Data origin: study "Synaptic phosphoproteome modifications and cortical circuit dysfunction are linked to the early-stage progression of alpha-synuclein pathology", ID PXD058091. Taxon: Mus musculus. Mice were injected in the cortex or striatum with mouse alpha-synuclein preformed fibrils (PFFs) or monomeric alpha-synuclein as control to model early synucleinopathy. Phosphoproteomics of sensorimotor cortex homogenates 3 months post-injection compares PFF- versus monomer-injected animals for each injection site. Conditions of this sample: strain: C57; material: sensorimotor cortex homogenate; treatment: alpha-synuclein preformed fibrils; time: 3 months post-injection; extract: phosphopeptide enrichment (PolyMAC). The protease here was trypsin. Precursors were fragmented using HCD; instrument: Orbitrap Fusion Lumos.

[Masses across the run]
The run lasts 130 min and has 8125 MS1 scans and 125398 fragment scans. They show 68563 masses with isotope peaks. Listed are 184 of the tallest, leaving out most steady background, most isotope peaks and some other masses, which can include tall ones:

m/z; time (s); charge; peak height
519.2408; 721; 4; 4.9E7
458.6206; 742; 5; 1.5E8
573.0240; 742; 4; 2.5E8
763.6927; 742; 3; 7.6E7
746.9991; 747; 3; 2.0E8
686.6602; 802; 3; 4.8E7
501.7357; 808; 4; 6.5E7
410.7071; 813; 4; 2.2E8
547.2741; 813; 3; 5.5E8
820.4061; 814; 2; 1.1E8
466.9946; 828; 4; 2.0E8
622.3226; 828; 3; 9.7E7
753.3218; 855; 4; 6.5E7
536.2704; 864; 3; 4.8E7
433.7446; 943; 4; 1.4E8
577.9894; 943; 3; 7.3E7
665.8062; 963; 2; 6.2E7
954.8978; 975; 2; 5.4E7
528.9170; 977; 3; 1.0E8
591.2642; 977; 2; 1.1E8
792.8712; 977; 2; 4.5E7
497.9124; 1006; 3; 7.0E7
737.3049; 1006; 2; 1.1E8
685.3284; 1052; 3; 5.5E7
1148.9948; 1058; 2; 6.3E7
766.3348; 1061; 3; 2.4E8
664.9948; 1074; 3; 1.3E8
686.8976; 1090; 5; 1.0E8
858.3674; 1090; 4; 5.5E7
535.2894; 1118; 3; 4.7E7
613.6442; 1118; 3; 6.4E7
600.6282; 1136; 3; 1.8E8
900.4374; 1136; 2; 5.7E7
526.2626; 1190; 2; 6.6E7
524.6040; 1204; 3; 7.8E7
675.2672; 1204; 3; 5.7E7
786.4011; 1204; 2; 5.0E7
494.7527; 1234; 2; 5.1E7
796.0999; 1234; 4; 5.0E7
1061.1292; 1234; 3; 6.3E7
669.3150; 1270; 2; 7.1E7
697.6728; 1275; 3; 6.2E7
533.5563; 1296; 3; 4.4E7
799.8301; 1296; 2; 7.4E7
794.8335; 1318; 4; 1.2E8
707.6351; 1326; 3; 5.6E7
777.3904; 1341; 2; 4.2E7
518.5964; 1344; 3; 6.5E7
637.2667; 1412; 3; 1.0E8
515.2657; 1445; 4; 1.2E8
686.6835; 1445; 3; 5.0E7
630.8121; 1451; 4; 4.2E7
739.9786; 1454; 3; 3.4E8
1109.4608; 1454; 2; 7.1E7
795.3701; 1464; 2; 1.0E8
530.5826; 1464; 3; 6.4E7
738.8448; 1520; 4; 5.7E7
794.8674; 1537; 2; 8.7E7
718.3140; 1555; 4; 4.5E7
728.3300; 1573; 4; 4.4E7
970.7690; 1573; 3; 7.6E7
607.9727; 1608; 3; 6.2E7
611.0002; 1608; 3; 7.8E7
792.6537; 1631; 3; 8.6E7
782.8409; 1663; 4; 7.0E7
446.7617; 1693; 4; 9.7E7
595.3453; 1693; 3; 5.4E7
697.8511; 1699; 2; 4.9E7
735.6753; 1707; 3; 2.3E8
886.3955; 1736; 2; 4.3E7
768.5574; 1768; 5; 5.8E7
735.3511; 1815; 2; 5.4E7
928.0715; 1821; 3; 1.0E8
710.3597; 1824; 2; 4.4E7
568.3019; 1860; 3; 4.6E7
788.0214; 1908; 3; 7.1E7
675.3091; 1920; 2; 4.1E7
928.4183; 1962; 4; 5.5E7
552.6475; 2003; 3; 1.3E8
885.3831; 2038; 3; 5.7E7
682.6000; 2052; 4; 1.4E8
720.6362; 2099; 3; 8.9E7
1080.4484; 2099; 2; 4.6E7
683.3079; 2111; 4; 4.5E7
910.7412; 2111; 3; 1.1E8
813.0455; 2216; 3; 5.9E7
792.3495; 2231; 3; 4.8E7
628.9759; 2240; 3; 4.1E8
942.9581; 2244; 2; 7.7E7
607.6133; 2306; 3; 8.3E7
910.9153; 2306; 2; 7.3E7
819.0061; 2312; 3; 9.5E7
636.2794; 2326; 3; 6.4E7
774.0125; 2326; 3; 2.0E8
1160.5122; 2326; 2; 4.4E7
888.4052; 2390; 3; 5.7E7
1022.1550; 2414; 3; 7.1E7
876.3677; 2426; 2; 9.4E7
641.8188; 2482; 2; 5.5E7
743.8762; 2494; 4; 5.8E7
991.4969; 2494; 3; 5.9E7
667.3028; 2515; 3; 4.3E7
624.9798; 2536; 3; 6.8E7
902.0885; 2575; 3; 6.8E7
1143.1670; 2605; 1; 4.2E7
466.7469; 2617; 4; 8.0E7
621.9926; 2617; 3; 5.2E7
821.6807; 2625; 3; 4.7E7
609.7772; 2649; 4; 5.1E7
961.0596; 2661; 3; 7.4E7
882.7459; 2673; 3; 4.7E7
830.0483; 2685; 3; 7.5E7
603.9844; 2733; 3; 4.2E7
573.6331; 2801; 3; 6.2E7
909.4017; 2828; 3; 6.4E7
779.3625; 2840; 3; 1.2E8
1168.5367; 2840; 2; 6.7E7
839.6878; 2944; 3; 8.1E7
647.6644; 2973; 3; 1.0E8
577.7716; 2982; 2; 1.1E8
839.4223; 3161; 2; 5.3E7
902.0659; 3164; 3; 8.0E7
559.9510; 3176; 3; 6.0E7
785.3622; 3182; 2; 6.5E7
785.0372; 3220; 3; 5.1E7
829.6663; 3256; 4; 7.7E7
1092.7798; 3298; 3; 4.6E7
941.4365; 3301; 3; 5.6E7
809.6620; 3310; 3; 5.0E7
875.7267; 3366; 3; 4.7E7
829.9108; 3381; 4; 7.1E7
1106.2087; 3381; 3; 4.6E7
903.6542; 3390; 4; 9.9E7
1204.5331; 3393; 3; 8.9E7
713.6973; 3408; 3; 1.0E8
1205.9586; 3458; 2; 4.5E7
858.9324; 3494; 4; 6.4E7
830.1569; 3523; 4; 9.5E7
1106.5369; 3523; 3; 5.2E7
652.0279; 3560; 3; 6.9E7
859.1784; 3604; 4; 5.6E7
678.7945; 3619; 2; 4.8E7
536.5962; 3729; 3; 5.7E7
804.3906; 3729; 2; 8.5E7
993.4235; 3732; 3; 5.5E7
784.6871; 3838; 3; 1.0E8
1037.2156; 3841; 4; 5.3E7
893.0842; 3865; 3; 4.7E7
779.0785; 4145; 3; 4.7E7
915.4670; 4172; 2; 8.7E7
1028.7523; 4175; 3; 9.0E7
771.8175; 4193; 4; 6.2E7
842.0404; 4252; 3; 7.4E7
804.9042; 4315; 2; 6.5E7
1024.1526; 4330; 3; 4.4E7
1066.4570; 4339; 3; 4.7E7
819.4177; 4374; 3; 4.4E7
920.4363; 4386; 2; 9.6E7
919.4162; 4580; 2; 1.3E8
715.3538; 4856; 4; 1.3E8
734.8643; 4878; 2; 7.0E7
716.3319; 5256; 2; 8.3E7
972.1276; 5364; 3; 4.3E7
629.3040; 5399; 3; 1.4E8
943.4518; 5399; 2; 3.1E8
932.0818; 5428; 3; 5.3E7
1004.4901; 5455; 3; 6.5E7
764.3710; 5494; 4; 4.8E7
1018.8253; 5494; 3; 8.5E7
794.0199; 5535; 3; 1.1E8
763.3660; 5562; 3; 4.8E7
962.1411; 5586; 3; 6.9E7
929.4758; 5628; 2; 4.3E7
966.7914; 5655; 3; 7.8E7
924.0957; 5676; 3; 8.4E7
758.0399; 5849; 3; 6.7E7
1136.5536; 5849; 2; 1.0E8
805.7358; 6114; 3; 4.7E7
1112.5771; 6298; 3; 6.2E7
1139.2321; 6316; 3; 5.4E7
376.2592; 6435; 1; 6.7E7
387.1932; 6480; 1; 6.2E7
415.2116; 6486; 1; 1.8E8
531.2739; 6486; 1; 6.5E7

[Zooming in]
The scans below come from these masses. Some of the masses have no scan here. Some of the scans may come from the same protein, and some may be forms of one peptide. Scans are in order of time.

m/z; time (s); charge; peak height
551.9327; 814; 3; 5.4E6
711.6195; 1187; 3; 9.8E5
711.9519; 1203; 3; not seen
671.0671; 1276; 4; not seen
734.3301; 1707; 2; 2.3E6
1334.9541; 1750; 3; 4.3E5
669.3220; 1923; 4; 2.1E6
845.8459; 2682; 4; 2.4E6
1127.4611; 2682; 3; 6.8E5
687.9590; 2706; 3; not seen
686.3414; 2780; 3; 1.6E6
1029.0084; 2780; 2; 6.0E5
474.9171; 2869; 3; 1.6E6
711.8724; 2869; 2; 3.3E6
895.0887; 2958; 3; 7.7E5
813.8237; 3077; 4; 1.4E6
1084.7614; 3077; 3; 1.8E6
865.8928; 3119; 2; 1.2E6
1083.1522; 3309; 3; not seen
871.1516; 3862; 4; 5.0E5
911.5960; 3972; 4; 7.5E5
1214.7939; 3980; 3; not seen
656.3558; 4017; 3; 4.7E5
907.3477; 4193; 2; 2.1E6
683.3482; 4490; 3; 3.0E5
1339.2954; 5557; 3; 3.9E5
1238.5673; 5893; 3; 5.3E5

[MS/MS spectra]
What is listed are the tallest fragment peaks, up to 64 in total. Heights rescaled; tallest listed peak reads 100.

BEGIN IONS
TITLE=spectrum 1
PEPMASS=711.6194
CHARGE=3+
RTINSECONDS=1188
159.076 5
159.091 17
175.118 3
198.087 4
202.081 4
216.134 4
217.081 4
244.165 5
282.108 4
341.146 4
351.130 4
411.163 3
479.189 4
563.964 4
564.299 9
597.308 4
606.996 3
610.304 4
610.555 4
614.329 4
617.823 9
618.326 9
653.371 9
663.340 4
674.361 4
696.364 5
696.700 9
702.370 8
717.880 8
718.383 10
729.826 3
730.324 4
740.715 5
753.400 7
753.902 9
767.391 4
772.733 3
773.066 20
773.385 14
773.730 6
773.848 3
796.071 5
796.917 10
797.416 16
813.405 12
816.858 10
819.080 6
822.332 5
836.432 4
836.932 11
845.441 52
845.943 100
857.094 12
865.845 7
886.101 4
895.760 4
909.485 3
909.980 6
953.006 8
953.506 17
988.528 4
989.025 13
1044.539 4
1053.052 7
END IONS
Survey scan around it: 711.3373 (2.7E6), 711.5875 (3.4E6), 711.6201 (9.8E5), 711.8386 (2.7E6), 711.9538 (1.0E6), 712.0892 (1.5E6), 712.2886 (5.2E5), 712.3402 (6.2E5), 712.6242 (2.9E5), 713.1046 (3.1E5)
Candidate: TDWSSGDASRPSSDSADS[+79.9663]PK
Confidence: 0.80
Marked peaks: 159.09: Imm-W, 816.86: y17-H3PO4^2+, 865.85: y17^2+, 822.33: y16^2+, 244.17: y2, 217.08: b2, 730.32: y15-H3PO4^2+ isotope, 411.16: y3, 729.83: y15-H3PO4^2+

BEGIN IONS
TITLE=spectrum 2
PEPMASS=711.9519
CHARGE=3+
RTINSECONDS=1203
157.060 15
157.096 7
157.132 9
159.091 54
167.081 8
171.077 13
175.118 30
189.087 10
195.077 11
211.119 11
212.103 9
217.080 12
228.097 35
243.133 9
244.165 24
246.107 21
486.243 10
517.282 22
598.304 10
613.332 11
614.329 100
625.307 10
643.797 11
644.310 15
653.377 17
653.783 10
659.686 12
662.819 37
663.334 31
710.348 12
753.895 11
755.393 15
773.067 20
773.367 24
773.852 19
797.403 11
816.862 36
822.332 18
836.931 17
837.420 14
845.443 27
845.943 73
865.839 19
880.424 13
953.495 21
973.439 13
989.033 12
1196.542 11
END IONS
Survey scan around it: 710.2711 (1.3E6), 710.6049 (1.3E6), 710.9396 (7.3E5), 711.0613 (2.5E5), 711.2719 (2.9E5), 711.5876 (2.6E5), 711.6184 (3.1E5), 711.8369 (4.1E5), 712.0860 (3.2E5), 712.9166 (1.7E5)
Candidate: TDWSSGDASRPSSDSADS[+79.9663]PK isolated at M+1
Confidence: 0.55
Marked peaks: 159.09: Imm-W, 816.86: y17-H3PO4^2+, 244.17: y2, 865.84: y17^2+, 822.33: y16^2+, 217.08: b2, 643.80: y13-H3PO4^2+, 189.09: a2, 157.10: y3-H3PO4^2+

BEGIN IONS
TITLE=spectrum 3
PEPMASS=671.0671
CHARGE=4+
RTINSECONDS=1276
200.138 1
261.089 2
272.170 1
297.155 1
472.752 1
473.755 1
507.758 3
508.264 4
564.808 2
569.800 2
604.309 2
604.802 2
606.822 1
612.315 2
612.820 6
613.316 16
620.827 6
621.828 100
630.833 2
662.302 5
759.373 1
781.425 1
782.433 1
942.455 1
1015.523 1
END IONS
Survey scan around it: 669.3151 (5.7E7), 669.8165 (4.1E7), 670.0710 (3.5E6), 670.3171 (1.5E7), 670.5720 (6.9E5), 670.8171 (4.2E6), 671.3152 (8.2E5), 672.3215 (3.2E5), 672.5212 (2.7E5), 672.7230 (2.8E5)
Candidate: unknown

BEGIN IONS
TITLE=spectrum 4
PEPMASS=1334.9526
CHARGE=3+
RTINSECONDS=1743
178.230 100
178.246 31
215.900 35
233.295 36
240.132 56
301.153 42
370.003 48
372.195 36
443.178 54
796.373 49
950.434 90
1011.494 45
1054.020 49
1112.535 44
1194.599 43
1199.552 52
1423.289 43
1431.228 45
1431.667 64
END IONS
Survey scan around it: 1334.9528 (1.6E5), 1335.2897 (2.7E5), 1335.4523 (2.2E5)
Candidate: no confident match

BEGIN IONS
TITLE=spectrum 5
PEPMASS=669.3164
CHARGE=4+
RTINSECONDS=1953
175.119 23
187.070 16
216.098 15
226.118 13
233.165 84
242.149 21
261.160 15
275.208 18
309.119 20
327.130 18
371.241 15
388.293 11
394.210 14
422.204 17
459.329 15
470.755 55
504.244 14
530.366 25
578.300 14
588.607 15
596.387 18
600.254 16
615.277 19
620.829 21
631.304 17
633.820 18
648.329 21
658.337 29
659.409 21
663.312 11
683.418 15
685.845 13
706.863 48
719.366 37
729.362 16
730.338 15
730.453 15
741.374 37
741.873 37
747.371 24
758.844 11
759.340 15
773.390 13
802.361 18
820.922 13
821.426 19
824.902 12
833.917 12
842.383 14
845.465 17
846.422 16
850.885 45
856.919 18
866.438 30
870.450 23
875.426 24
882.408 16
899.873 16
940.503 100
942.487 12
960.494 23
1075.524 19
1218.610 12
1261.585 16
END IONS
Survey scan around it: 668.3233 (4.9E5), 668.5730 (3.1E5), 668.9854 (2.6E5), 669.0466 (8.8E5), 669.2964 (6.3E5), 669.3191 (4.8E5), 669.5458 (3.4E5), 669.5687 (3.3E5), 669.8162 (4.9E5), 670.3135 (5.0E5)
Candidate: EGASLLSHS[+79.9663]PGTSSQSQPC[+57.0215]SPKPVR
Confidence: 0.40
Other candidates: EGAS[+79.9663]LLSHSPGTSSQSQPC[+57.0215]SPKPVR (prob. 0.30); EGASLLS[+79.9663]HSPGTSSQSQPC[+57.0215]SPKPVR (prob. 0.15)
Marked peaks, taking the likeliest candidate: 940.50: y8, 470.76: y8^2+, 658.34: b7, 175.12: y1, 596.39: y5, 327.13: b4-H2O, 856.92: y16^2+, 633.82: y11-NH3^2+, 600.25: b12-H2O^2+, 729.36: y13^2+, 187.07: b2, 216.10: internal GAS, 683.42: y6, 371.24: y3, 578.30: y10^2+, 685.85: y12^2+

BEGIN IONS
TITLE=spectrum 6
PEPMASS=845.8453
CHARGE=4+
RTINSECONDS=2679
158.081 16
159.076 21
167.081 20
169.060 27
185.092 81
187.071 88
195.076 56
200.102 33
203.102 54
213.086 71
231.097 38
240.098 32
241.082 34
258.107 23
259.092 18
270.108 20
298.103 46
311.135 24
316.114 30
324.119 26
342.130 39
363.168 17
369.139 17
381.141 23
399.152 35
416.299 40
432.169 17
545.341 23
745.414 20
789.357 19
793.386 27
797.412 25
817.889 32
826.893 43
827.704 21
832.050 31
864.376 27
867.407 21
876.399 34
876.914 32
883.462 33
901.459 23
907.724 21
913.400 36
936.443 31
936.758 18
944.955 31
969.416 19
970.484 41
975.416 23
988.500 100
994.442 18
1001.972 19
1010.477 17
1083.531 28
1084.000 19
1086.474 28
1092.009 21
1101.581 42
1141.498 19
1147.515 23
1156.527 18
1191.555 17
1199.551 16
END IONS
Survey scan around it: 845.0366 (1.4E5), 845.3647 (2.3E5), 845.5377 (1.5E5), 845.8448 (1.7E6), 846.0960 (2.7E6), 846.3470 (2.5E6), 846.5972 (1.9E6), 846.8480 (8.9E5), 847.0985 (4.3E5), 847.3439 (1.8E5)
Candidate: ETEGEEQAQYMHVGS[+79.9663]C[+57.0215]QHLSSS[+79.9663]AEELRK
Confidence: 0.35
Other candidates: ETEGEEQAQYMHVGS[+79.9663]C[+57.0215]QHLSS[+79.9663]SAEELRK (prob. 0.35); ETEGEEQAQYMHVGS[+79.9663]C[+57.0215]QHLS[+79.9663]SSAEELRK (prob. 0.05)
Marked peaks, taking the likeliest candidate: 988.50: y9-H3PO4, 213.09: b2-H2O, 203.10: a2, 298.10: internal EGE-H2O, 1101.58: y10-H3PO4, 416.30: y3, 342.13: b3-H2O, 231.10: b2, 399.15: b4-H2O, 316.11: internal EGE, 1086.47: y9, 901.46: y8-H3PO4, 545.34: y4, 745.41: y6, 432.17: internal YMH, 1199.55: y10

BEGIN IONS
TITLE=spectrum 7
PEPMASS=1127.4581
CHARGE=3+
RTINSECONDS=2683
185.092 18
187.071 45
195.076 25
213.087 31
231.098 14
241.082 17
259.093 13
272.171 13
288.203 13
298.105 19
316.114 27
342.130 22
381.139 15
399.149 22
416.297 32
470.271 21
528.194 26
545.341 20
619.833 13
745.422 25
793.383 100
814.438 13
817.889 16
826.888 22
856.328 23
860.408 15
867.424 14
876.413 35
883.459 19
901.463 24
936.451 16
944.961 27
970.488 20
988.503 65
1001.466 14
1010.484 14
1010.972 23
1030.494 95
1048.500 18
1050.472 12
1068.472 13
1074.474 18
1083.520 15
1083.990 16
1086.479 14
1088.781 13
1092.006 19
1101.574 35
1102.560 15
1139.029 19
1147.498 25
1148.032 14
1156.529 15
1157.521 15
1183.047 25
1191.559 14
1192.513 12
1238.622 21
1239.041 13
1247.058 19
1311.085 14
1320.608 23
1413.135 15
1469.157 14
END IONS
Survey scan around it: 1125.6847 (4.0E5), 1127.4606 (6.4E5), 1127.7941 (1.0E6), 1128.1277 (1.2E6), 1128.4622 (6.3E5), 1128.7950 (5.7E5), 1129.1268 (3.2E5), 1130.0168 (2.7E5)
Candidate: ETEGEEQAQYMHVGS[+79.9663]C[+57.0215]QHLSSS[+79.9663]AEELRK
Confidence: 0.45
Other candidates: ETEGEEQAQY[+79.9663]MHVGSC[+57.0215]QHLSSS[+79.9663]AEELRK (prob. 0.35)
Marked peaks, taking the likeliest candidate: 988.50: y9-H3PO4, 416.30: y3, 213.09: b2-H2O, 316.11: internal EGE, 528.19: b5-H2O, 745.42: y6, 856.33: b8-H2O, 342.13: b3-H2O, 399.15: b4-H2O, 545.34: y4, 298.11: internal EGE-H2O, 1086.48: y9, 231.10: b2, 619.83: y11-H3PO4^2+, 1068.47: y9-H2O, 814.44: y7-H3PO4

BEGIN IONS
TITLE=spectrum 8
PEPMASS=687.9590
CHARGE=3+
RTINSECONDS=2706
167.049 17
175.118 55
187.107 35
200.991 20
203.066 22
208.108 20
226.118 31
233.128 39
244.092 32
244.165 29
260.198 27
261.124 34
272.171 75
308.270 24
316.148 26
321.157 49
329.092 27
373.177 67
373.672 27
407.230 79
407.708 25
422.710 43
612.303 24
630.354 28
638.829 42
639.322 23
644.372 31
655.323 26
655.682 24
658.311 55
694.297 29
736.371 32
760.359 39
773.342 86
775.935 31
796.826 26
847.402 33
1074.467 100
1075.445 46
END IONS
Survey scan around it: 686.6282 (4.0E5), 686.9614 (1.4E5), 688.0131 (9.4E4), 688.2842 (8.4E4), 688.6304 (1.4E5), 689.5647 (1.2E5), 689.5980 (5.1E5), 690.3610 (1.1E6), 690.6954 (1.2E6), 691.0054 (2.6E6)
Candidate: QPGMGPGS[+79.9663]PVSDVDQEEPR
Confidence: 0.90
Marked peaks: 1074.47: y9, 773.34: y6, 272.17: y2, 175.12: y1, 658.31: y5, 226.12: b2, 694.30: b8-H3PO4, 208.11: b2-H2O

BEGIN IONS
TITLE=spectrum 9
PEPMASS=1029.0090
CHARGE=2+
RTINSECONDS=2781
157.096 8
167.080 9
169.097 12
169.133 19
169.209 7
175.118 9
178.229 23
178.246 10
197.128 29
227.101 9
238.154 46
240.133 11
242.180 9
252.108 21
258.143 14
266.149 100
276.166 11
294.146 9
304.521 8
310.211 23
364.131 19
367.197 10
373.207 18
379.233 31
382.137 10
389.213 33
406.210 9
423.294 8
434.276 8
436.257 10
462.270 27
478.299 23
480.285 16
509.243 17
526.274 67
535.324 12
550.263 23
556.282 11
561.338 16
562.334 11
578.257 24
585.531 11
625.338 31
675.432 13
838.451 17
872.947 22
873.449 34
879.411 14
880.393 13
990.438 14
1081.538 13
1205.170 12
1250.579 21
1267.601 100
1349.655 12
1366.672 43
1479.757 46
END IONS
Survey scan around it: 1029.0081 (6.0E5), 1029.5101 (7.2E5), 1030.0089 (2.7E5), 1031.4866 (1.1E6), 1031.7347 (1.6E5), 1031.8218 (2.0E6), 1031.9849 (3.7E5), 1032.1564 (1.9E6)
Candidate: ITS[+79.9663]PVLVGEENNVVHNQK
Confidence: 0.90
Other candidates: IT[+79.9663]SPVLVGEENNVVHNQK (prob. 0.05)
Marked peaks, taking the likeliest candidate: 1267.60: y11, 526.27: y4, 1479.76: y13, 1366.67: y12, 873.45: y16-H3PO4^2+ isotope, 389.21: y3, 625.34: y5, 197.13: b2-H2O, 578.26: b5, 550.26: a5, 310.21: internal PVL, 872.95: y16-H3PO4^2+, 252.11: internal HN, 1250.58: y11-NH3, 364.13: b3-H2O, 509.24: y4-NH3, 838.45: y7, 480.29: b5-H3PO4, 258.14: y2-NH3, 1081.54: y9, 1349.66: y12-NH3, 382.14: b3, 157.10: internal VG

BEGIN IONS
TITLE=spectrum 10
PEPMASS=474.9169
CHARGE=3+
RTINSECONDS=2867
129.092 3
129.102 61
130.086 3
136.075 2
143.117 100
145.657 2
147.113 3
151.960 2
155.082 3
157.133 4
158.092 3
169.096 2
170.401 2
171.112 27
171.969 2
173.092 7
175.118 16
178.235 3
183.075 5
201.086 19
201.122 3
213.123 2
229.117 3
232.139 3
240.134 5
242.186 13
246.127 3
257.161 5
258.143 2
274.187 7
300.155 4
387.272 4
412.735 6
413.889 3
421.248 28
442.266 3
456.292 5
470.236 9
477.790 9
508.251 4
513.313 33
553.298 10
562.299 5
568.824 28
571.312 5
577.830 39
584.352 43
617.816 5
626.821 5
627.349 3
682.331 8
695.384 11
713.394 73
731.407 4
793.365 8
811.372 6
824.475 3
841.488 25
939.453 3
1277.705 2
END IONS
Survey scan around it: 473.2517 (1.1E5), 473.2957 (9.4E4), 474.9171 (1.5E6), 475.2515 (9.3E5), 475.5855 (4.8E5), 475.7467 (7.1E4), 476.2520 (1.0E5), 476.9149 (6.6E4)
Candidate: AVEALKEAGS[+79.9663]IVR
Confidence: 0.99
Marked peaks: 143.12: a2, 713.39: y7-H3PO4, 584.35: y6-H3PO4, 577.83: y11-H3PO4^2+, 513.31: y5-H3PO4, 421.25: y8-H3PO4^2+, 171.11: b2, 841.49: y8-H3PO4, 201.09: internal EA, 175.12: y1, 242.19: internal LK, 553.30: y10-H2O^2+, 470.24: y8^2+, 477.79: y9-H3PO4^2+, 682.33: y6, 793.37: y7-H2O, 274.19: y2, 173.09: internal EA-CO, 811.37: y7, 626.82: y11^2+, 257.16: y2-NH3, 562.30: y10^2+, 240.13: internal KE-H2O, 456.29: y4-H3PO4, 617.82: y11-H2O^2+, 183.08: internal EA-H2O, 387.27: y3, 300.16: b3, 201.12: internal VE-CO, 442.27: internal EALK, 229.12: internal VE, 158.09: y1-NH3, 939.45: y8, 258.14: internal KE

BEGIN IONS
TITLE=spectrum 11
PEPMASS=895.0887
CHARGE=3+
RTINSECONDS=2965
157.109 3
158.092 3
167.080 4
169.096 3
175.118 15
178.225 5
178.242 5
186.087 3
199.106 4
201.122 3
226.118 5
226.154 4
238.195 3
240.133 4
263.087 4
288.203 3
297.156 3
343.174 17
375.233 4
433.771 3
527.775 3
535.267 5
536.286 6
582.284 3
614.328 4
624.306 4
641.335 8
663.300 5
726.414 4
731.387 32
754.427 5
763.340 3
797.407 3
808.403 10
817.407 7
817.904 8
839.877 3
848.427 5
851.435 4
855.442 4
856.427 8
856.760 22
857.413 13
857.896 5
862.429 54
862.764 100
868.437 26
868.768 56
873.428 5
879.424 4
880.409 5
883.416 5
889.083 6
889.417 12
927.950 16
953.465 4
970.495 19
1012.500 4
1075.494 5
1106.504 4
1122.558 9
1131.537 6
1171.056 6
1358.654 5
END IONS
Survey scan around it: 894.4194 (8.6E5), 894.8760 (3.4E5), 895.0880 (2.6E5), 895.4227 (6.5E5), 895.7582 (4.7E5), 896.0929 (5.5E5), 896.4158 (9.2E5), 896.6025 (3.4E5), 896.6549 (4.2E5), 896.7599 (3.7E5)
Candidate: RADANLLTDTGTESS[+79.9663]PRSPVC[+57.0215]SLR
Confidence: 0.50
Other candidates: RADANLLTDTGTESSPRS[+79.9663]PVC[+57.0215]SLR (prob. 0.30); RADANLLTDTGTES[+79.9663]SPRSPVC[+57.0215]SLR (prob. 0.10)
Marked peaks, taking the likeliest candidate: 862.76: p-H3PO4^3+ isotope, 862.43: p-H3PO4^3+, 731.39: y6, 970.50: b9, 343.17: b3, 927.95: b18-H3PO4^2+, 175.12: y1, 889.42: p-NH3^3+, 808.40: y15-H3PO4^2+, 641.34: b6, 1171.06: y21^2+, 889.08: p-H2O^3+, 536.29: y9^2+, 535.27: y4, 1358.65: b13, 754.43: b7, 663.30: y11^2+, 375.23: y3, 953.47: b9-NH3, 614.33: y11-H3PO4^2+, 624.31: b6-NH3, 288.20: y2, 158.09: y1-NH3, 527.78: y9-NH3^2+, 157.11: y1-H2O

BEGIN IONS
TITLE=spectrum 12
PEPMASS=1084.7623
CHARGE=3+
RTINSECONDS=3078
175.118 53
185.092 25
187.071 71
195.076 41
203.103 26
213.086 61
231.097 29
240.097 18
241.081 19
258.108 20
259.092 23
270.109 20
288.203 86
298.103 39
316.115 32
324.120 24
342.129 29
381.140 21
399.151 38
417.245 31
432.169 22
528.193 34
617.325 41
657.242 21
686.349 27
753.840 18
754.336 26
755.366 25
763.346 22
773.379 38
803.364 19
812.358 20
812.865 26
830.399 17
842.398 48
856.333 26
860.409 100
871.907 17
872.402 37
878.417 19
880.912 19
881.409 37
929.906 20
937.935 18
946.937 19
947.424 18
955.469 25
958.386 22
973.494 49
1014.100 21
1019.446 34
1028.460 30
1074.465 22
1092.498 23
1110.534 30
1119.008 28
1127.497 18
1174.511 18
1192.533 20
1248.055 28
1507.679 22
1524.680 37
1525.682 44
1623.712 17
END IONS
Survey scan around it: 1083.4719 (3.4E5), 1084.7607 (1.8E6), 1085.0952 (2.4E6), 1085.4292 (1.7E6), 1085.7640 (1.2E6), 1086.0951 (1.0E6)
Candidate: ETEGEEQAQYMHVGS[+79.9663]C[+57.0215]QHLSSS[+79.9663]AEELR
Confidence: 0.75
Other candidates: ETEGEEQAQYMHVGS[+79.9663]C[+57.0215]QHLSS[+79.9663]SAEELR (prob. 0.05); ETEGEEQAQY[+79.9663]MHVGSC[+57.0215]QHLSSS[+79.9663]AEELR (prob. 0.05)
Marked peaks, taking the likeliest candidate: 860.41: y8-H3PO4, 288.20: y2, 213.09: b2-H2O, 175.12: y1, 973.49: y9-H3PO4, 617.33: y5, 298.10: internal EGE-H2O, 399.15: b4-H2O, 773.38: y7-H3PO4, 528.19: b5-H2O, 316.12: internal EGE, 417.25: y3, 231.10: b2, 342.13: b3-H2O, 686.35: y6-H3PO4, 856.33: b8-H2O, 203.10: a2, 958.39: y8, 432.17: internal YMH, 657.24: b6-H2O, 929.91: y16-H3PO4^2+

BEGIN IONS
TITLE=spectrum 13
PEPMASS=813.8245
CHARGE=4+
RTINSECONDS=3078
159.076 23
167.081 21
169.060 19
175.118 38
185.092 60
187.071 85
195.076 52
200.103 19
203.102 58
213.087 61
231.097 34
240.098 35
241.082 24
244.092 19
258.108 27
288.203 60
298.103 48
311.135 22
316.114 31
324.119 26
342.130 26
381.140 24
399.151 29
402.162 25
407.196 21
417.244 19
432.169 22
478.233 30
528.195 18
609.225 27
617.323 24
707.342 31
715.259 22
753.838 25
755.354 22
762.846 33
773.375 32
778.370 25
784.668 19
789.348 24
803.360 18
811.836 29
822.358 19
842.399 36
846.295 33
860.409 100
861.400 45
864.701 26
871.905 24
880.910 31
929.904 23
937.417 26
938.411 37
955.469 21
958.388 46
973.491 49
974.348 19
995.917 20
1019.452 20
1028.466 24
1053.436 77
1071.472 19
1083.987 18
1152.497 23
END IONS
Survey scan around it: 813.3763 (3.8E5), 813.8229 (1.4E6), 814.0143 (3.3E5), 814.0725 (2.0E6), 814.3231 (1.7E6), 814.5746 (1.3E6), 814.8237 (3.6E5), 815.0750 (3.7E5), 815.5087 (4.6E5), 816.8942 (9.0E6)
Candidate: ETEGEEQAQYMHVGS[+79.9663]C[+57.0215]QHLSSS[+79.9663]AEELR
Confidence: 0.45
Other candidates: ETEGEEQAQYMHVGS[+79.9663]C[+57.0215]QHLSS[+79.9663]SAEELR (prob. 0.40)
Marked peaks, taking the likeliest candidate: 860.41: y8-H3PO4, 213.09: b2-H2O, 288.20: y2, 203.10: a2, 973.49: y9-H3PO4, 298.10: internal EGE-H2O, 958.39: y8, 175.12: y1, 231.10: b2, 773.38: y7-H3PO4, 316.11: internal EGE, 399.15: b4-H2O, 811.84: y14-H3PO4^2+, 342.13: b3-H2O, 617.32: y5, 929.90: y16-H3PO4^2+, 432.17: internal YMH, 1071.47: y9, 417.24: y3, 528.20: b5-H2O

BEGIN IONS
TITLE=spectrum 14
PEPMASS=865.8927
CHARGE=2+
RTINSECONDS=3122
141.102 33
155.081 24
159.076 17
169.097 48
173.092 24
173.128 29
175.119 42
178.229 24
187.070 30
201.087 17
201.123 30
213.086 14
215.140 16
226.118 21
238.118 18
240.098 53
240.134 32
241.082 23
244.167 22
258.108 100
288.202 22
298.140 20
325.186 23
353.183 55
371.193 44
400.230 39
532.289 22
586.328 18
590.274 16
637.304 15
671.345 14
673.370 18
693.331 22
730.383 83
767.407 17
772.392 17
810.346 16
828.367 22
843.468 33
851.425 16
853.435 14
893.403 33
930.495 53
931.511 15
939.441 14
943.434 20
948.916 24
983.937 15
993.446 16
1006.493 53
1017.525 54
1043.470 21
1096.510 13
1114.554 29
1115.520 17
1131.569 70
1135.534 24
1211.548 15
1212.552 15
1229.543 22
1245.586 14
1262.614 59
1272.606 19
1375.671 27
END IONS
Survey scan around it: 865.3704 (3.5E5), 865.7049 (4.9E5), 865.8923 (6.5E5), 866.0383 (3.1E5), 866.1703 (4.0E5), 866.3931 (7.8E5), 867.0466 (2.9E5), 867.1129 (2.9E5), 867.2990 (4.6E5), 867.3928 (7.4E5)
Candidate: EQLMNSSLGSGTAS[+79.9663]LR
Confidence: 0.65
Other candidates: EQLMNSSLGSGT[+79.9663]ASLR (prob. 0.30)
Marked peaks, taking the likeliest candidate: 258.11: b2, 730.38: y8-H3PO4, 1131.57: y12-H3PO4, 1262.61: y13-H3PO4, 353.18: b3-H2O, 1017.53: y11-H3PO4, 240.10: b2-H2O, 930.50: y10-H3PO4, 371.19: b3, 175.12: y1, 843.47: y9-H3PO4, 201.12: internal SL, 173.13: internal SL-CO, 155.08: internal TA-H2O, 173.09: internal TA, 241.08: b2-NH3, 288.20: y2, 1229.54: y12, 828.37: y8, 943.43: b9-NH3, 586.33: y6-H3PO4, 673.37: y7-H3PO4, 1115.52: y11, 159.08: internal GT, 810.35: y8-H2O, 1212.55: y12-H2O isotope, 1211.55: y12-H2O

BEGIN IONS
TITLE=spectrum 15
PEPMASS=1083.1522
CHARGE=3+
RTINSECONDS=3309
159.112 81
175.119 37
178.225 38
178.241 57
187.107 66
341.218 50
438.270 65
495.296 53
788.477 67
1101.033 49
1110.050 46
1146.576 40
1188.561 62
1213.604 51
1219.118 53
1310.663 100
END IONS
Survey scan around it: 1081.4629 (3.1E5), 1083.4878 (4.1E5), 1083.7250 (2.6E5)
Candidate: SVFSNGYSSPGMRPDVSS[+79.9663]PPSSSSTATGPPPK isolated at M+2
Confidence: 0.45
Other candidates: SVFSNGYSSPGMRPDVS[+79.9663]SPPSSSSTATGPPPK isolated at M+2 (prob. 0.05)
Marked peaks, taking the likeliest candidate: 1310.66: y14, 159.11: a2, 187.11: b2, 438.27: y4, 495.30: y5, 1213.60: y13, 341.22: y3, 1110.05: y23-H3PO4^2+

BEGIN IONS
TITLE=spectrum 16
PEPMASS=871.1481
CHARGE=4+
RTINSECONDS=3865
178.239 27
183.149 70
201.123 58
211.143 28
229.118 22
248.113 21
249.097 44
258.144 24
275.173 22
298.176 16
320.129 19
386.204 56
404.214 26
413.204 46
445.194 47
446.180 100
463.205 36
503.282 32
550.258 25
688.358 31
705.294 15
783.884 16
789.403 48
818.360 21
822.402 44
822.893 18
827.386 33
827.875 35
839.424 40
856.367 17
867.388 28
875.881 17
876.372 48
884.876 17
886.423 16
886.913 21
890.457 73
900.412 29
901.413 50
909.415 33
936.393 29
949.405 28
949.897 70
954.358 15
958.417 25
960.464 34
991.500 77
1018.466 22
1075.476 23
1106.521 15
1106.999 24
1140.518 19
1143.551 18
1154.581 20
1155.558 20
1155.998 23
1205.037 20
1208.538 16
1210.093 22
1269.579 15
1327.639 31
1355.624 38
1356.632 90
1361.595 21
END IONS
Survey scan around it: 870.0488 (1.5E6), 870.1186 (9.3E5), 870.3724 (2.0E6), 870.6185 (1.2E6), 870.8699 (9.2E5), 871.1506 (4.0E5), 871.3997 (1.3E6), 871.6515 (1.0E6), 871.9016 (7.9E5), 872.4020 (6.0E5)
Candidate: QHAGS[+79.9663]PPTDMRPAPTSGFPISDYTTTNAVEQK
Confidence: 0.85
Marked peaks: 1356.63: y12, 991.50: y9, 890.46: y8, 949.90: b18-NH3^2+, 183.15: internal PI-CO, 201.12: internal IS, 386.20: y3-H2O, 876.37: b17-NH3^2+, 789.40: y7, 413.20: internal PISD, 249.10: b2-NH3, 1355.62: y25-NH3^2+, 463.21: b5-H3PO4, 909.42: b18-H3PO4^2+, 503.28: y4, 688.36: y6, 211.14: internal PI, 949.41: b18-H2O^2+, 404.21: y3, 958.42: b18^2+, 258.14: y2-NH3, 1107.00: b21^2+, 1156.00: b22-NH3^2+, 275.17: y2, 229.12: internal VE, 248.11: b2-H2O, 1154.58: y10, 320.13: b3-NH3, 856.37: b16^2+, 875.88: b17-H2O^2+, 884.88: b17^2+, 783.88: y14^2+, 298.18: internal PIS, 705.29: b13-NH3^2+, 1269.58: y11

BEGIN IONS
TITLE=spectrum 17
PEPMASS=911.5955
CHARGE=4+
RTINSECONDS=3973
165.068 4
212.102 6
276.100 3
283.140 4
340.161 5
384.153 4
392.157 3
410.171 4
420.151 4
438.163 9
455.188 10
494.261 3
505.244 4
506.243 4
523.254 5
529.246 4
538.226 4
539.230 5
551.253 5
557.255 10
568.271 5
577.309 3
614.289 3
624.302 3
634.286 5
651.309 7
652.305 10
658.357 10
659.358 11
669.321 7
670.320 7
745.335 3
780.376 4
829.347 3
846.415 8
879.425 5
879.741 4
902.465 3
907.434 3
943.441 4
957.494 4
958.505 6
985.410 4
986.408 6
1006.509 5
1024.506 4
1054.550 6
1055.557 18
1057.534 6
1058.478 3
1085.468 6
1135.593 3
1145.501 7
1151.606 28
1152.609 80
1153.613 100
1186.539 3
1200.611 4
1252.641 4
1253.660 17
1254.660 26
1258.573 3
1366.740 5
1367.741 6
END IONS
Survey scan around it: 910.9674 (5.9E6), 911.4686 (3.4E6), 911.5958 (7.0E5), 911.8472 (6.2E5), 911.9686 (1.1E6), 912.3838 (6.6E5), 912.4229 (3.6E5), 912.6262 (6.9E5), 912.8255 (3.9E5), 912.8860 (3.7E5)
Candidate: no reliable match

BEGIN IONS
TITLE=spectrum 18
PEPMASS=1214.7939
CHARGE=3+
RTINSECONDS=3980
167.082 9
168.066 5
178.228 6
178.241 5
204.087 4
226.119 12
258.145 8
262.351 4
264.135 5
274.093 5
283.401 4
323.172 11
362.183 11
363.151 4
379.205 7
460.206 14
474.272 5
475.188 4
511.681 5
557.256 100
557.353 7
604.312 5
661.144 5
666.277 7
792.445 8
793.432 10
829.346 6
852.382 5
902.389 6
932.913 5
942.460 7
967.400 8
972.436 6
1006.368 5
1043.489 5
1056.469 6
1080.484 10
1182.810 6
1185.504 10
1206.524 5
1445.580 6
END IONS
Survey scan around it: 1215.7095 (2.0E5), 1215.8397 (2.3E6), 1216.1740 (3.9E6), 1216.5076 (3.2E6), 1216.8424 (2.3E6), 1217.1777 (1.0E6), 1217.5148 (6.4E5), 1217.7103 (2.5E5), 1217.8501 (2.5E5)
Candidate: M[+15.9949]QS[+79.9663]IARDS[+79.9663]DEGSEEEFFDAHENLYC[+57.0215]TEEK
Confidence: 0.20
Other candidates: M[+15.9949]QS[+79.9663]IARDSDEGS[+79.9663]EEEFFDAHENLYC[+57.0215]TEEK (prob. 0.20); M[+15.9949]QSIARDS[+79.9663]DEGS[+79.9663]EEEFFDAHENLYC[+57.0215]TEEK (prob. 0.20)
Marked peaks, taking the likeliest candidate: 1185.50: y9, 258.15: y2-H2O, 666.28: y5, 1056.47: y8, 829.35: y6

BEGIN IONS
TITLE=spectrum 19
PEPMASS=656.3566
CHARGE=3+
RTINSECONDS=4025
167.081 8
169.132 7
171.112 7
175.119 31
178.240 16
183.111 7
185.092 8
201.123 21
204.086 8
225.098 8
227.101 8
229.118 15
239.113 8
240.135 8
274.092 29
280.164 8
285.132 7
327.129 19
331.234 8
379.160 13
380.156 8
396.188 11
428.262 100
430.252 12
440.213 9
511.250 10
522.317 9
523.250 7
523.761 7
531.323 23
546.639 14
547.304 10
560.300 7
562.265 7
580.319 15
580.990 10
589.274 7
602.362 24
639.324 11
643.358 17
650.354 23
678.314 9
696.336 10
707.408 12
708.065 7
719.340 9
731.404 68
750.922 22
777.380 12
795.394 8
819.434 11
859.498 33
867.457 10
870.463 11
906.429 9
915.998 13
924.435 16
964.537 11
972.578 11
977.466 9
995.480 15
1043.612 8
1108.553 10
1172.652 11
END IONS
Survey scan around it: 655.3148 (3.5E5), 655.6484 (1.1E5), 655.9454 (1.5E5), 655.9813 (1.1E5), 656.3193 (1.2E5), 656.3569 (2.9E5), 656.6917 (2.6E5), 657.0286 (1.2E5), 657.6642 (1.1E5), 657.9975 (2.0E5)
Candidate: EVTHSAAVEALKEAGSIVR
Confidence: 0.99
Marked peaks: 731.40: y7, 859.50: y8, 175.12: y1, 602.36: y6, 650.35: p-H2O^3+, 531.32: y5, 750.92: y15^2+, 201.12: a2, 924.44: b9, 580.32: y17^3+, 229.12: b2, 995.48: b10, 546.64: y16^3+, 777.38: b8-H2O, 707.41: y14^2+, 430.25: y8^2+, 1172.65: y11, 972.58: y9, 696.34: b7, 1108.55: b11, 522.32: y10^2+, 906.43: b9-H2O, 977.47: b10-H2O, 678.31: b7-H2O, 239.11: internal TH, 225.10: internal HS, 795.39: b8, 1043.61: y10, 171.11: internal AV

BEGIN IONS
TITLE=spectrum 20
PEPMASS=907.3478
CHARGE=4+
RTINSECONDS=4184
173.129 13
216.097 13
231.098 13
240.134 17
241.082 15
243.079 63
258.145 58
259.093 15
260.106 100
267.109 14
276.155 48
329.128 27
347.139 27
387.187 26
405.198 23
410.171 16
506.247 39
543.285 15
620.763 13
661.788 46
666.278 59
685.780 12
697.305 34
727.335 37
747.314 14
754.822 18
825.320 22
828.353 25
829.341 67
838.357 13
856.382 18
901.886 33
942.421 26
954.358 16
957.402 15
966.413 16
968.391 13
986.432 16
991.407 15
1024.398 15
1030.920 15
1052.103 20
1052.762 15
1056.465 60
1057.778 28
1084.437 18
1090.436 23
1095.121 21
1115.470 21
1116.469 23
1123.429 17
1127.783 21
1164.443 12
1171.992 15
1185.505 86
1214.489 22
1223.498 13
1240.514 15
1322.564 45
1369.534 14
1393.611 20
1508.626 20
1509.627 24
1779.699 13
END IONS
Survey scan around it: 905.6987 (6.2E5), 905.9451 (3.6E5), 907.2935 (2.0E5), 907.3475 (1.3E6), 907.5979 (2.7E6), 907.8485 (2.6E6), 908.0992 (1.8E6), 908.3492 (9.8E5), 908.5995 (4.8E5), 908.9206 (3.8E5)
Candidate: MQSIARDS[+79.9663]DEGS[+79.9663]EEEFFDAHENLYC[+57.0215]TEEK
Confidence: 0.95
Marked peaks: 260.11: b2, 1185.51: y9, 829.34: y6, 243.08: b2-NH3, 1056.47: y8, 666.28: y5, 258.15: y2-H2O, 276.16: y2, 661.79: y10^2+, 1322.56: y10, 506.25: y4, 697.31: y11^2+, 901.89: y14^2+, 347.14: b3, 329.13: b3-H2O, 387.19: y3-H2O, 942.42: y7, 828.35: y13^2+, 1509.63: y12 isotope, 1116.47: b10-H3PO4 isotope, 405.20: y3, 1115.47: b10-H3PO4, 1393.61: y11, 1508.63: y12, 754.82: y12^2+, 410.17: internal FFD, 986.43: b9-H3PO4, 966.41: y15^2+, 1030.92: y16^2+, 241.08: internal EE-H2O, 957.40: y15-H2O^2+, 259.09: internal EE, 267.11: internal HE, 231.10: internal TE, 216.10: internal QS

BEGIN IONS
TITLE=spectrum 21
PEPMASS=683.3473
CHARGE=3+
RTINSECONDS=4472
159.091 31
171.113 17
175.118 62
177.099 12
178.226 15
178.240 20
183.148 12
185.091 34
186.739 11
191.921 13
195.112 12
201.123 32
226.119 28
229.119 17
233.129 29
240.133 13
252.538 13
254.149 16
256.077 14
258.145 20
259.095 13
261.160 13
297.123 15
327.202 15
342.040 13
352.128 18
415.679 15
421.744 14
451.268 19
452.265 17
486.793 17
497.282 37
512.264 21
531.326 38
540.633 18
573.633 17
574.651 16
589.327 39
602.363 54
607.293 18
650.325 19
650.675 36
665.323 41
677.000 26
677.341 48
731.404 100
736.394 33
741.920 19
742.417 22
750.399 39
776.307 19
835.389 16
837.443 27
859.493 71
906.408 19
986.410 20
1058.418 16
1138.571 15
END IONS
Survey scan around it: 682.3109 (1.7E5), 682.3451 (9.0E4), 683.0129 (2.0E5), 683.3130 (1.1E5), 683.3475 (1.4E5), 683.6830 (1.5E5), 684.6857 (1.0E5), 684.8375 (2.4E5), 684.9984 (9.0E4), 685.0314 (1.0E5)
Candidate: EVTHS[+79.9663]AAVEALKEAGSIVR isolated at M+1
Confidence: 0.95
Marked peaks: 731.40: y7, 859.49: y8, 175.12: y1, 602.36: y6, 677.34: p-NH3^3+, 531.33: y5, 201.12: a2, 677.00: p-H2O^3+, 742.42: y15-H3PO4^2+ isotope, 986.41: b9-H2O, 258.15: internal GSI, 741.92: y15-H3PO4^2+, 776.31: b7, 607.29: b6-H3PO4, 229.12: b2, 486.79: y9^2+, 421.74: y8-NH3^2+, 240.13: internal GSI-H2O

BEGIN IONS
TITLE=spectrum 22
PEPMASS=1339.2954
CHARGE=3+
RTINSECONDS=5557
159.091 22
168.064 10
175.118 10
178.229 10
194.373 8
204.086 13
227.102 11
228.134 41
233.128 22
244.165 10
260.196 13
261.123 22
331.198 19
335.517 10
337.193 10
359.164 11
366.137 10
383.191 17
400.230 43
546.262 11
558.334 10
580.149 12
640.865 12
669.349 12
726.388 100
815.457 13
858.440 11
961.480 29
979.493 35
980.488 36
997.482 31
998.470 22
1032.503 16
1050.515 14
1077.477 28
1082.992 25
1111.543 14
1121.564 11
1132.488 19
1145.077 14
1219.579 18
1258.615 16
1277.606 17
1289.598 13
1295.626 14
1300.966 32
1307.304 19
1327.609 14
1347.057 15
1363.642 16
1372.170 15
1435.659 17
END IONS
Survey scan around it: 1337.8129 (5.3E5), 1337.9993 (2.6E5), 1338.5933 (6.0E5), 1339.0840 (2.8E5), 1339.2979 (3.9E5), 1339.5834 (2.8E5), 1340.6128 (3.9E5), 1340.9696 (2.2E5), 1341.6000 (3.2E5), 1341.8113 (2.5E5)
Candidate: YPLGDGC[+57.0215]STLLADVLQTHNTVFQEHAAPSS[+79.9663]PGTAPAGR
Confidence: 0.80
Other candidates: YPLGDGC[+57.0215]STLLADVLQTHNTVFQEHAAPS[+79.9663]SPGTAPAGR (prob. 0.10)
Marked peaks, taking the likeliest candidate: 726.39: y8, 400.23: y4, 980.49: y11-H3PO4 isotope, 979.49: y11-H3PO4, 1077.48: y11, 261.12: b2, 233.13: a2, 383.19: internal PLGD, 1277.61: y24^2+, 1258.62: y14-H3PO4, 1363.64: b13, 1050.52: y12-H3PO4, 1121.56: y13-H3PO4, 546.26: b5, 175.12: y1

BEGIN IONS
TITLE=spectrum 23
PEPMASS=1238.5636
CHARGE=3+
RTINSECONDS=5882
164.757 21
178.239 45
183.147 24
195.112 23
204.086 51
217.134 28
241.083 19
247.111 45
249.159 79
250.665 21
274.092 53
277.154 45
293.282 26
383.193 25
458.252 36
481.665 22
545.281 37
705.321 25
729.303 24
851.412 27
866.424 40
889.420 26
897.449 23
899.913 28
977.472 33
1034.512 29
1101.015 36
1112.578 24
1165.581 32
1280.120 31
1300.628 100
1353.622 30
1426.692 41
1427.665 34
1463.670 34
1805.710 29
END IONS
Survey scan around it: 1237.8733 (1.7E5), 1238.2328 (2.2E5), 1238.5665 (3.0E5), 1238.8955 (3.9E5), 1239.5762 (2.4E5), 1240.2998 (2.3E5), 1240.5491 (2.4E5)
Candidate: LYTTDQSTFDILQDLEFSAGS[+79.9663]PGKETNESPWR isolated at M+1
Confidence: 0.55
Marked peaks: 1300.63: y11, 249.16: a2, 277.15: b2, 1426.69: y13-H3PO4, 545.28: y4, 458.25: y3, 889.42: y7, 705.32: b6-NH3

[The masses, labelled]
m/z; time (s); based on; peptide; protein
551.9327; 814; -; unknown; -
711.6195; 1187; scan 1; TDWSSGDASRPSSDSADS[+79.9663]PK (uncertain); Arhgef12, if the peptide is right
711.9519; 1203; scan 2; TDWSSGDASRPSSDSADS[+79.9663]PK isolated at M+1 (uncertain); Arhgef12, if the peptide is right
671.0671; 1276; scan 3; unknown; -
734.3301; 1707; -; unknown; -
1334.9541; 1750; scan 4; unknown; -
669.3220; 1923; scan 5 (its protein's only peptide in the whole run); EGASLLSHS[+79.9663]PGTSSQSQPC[+57.0215]SPKPVR (site uncertain); Pcif1 (rests on one peptide)
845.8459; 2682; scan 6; ETEGEEQAQYMHVGS[+79.9663]C[+57.0215]QHLSSS[+79.9663]AEELRK (only a guess); Kcna3, if the peptide is right
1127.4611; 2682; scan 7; ETEGEEQAQYMHVGS[+79.9663]C[+57.0215]QHLSSS[+79.9663]AEELRK (only a guess); Kcna3, if the peptide is right
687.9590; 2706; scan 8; QPGMGPGS[+79.9663]PVSDVDQEEPR; Plppr3
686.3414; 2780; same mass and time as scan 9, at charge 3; ITS[+79.9663]PVLVGEENNVVHNQK (site uncertain); Arhgef12
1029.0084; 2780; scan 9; ITS[+79.9663]PVLVGEENNVVHNQK (site uncertain); Arhgef12
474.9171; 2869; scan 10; AVEALKEAGS[+79.9663]IVR; Dlg4 (or a close relative)
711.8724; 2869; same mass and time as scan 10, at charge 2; AVEALKEAGS[+79.9663]IVR; Dlg4 (or a close relative)
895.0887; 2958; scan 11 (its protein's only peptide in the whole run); RADANLLTDTGTESS[+79.9663]PRSPVC[+57.0215]SLR (site uncertain); Exosc5 (rests on one peptide)
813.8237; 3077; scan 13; ETEGEEQAQYMHVGS[+79.9663]C[+57.0215]QHLSSS[+79.9663]AEELR (site uncertain); Kcna3
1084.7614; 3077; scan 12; ETEGEEQAQYMHVGS[+79.9663]C[+57.0215]QHLSSS[+79.9663]AEELR (site uncertain); Kcna3
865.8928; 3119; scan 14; EQLMNSSLGSGTAS[+79.9663]LR (site uncertain); Dlg4
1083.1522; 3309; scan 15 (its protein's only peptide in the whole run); SVFSNGYSSPGMRPDVSS[+79.9663]PPSSSSTATGPPPK isolated at M+2 (only a guess); Nr3c1, if the peptide is right (rests on one peptide)
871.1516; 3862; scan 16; QHAGS[+79.9663]PPTDMRPAPTSGFPISDYTTTNAVEQK; Mpdz
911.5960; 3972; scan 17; unknown; -
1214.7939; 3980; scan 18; M[+15.9949]QS[+79.9663]IARDS[+79.9663]DEGSEEEFFDAHENLYC[+57.0215]TEEK (only a guess); Pitpnm2, if the peptide is right
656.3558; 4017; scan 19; EVTHSAAVEALKEAGSIVR; Dlg4
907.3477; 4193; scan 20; MQSIARDS[+79.9663]DEGS[+79.9663]EEEFFDAHENLYC[+57.0215]TEEK; Pitpnm2
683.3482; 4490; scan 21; EVTHS[+79.9663]AAVEALKEAGSIVR isolated at M+1; Dlg4
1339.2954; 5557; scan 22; YPLGDGC[+57.0215]STLLADVLQTHNTVFQEHAAPSS[+79.9663]PGTAPAGR (site uncertain); Pitpnm2
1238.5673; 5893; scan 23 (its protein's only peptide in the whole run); LYTTDQSTFDILQDLEFSAGS[+79.9663]PGKETNESPWR isolated at M+1 (uncertain); Nr3c1, if the peptide is right (rests on one peptide)

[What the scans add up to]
- Scans 10, 14, 19 and 21: 3 peptides of Disks large homolog 4 (Dlg4, Q62108). These scans cover residues 127-145 and 409-424 of its 724 residues. 1 of the peptides could also come from a close relative.
- Scans 20 and 22: 2 peptides of Membrane-associated phosphatidylinositol transfer protein 2 (Pitpnm2, Q6ZPQ6). These scans cover residues 327-355 and 777-814 of its 1335 residues. Scan 18 may belong here too.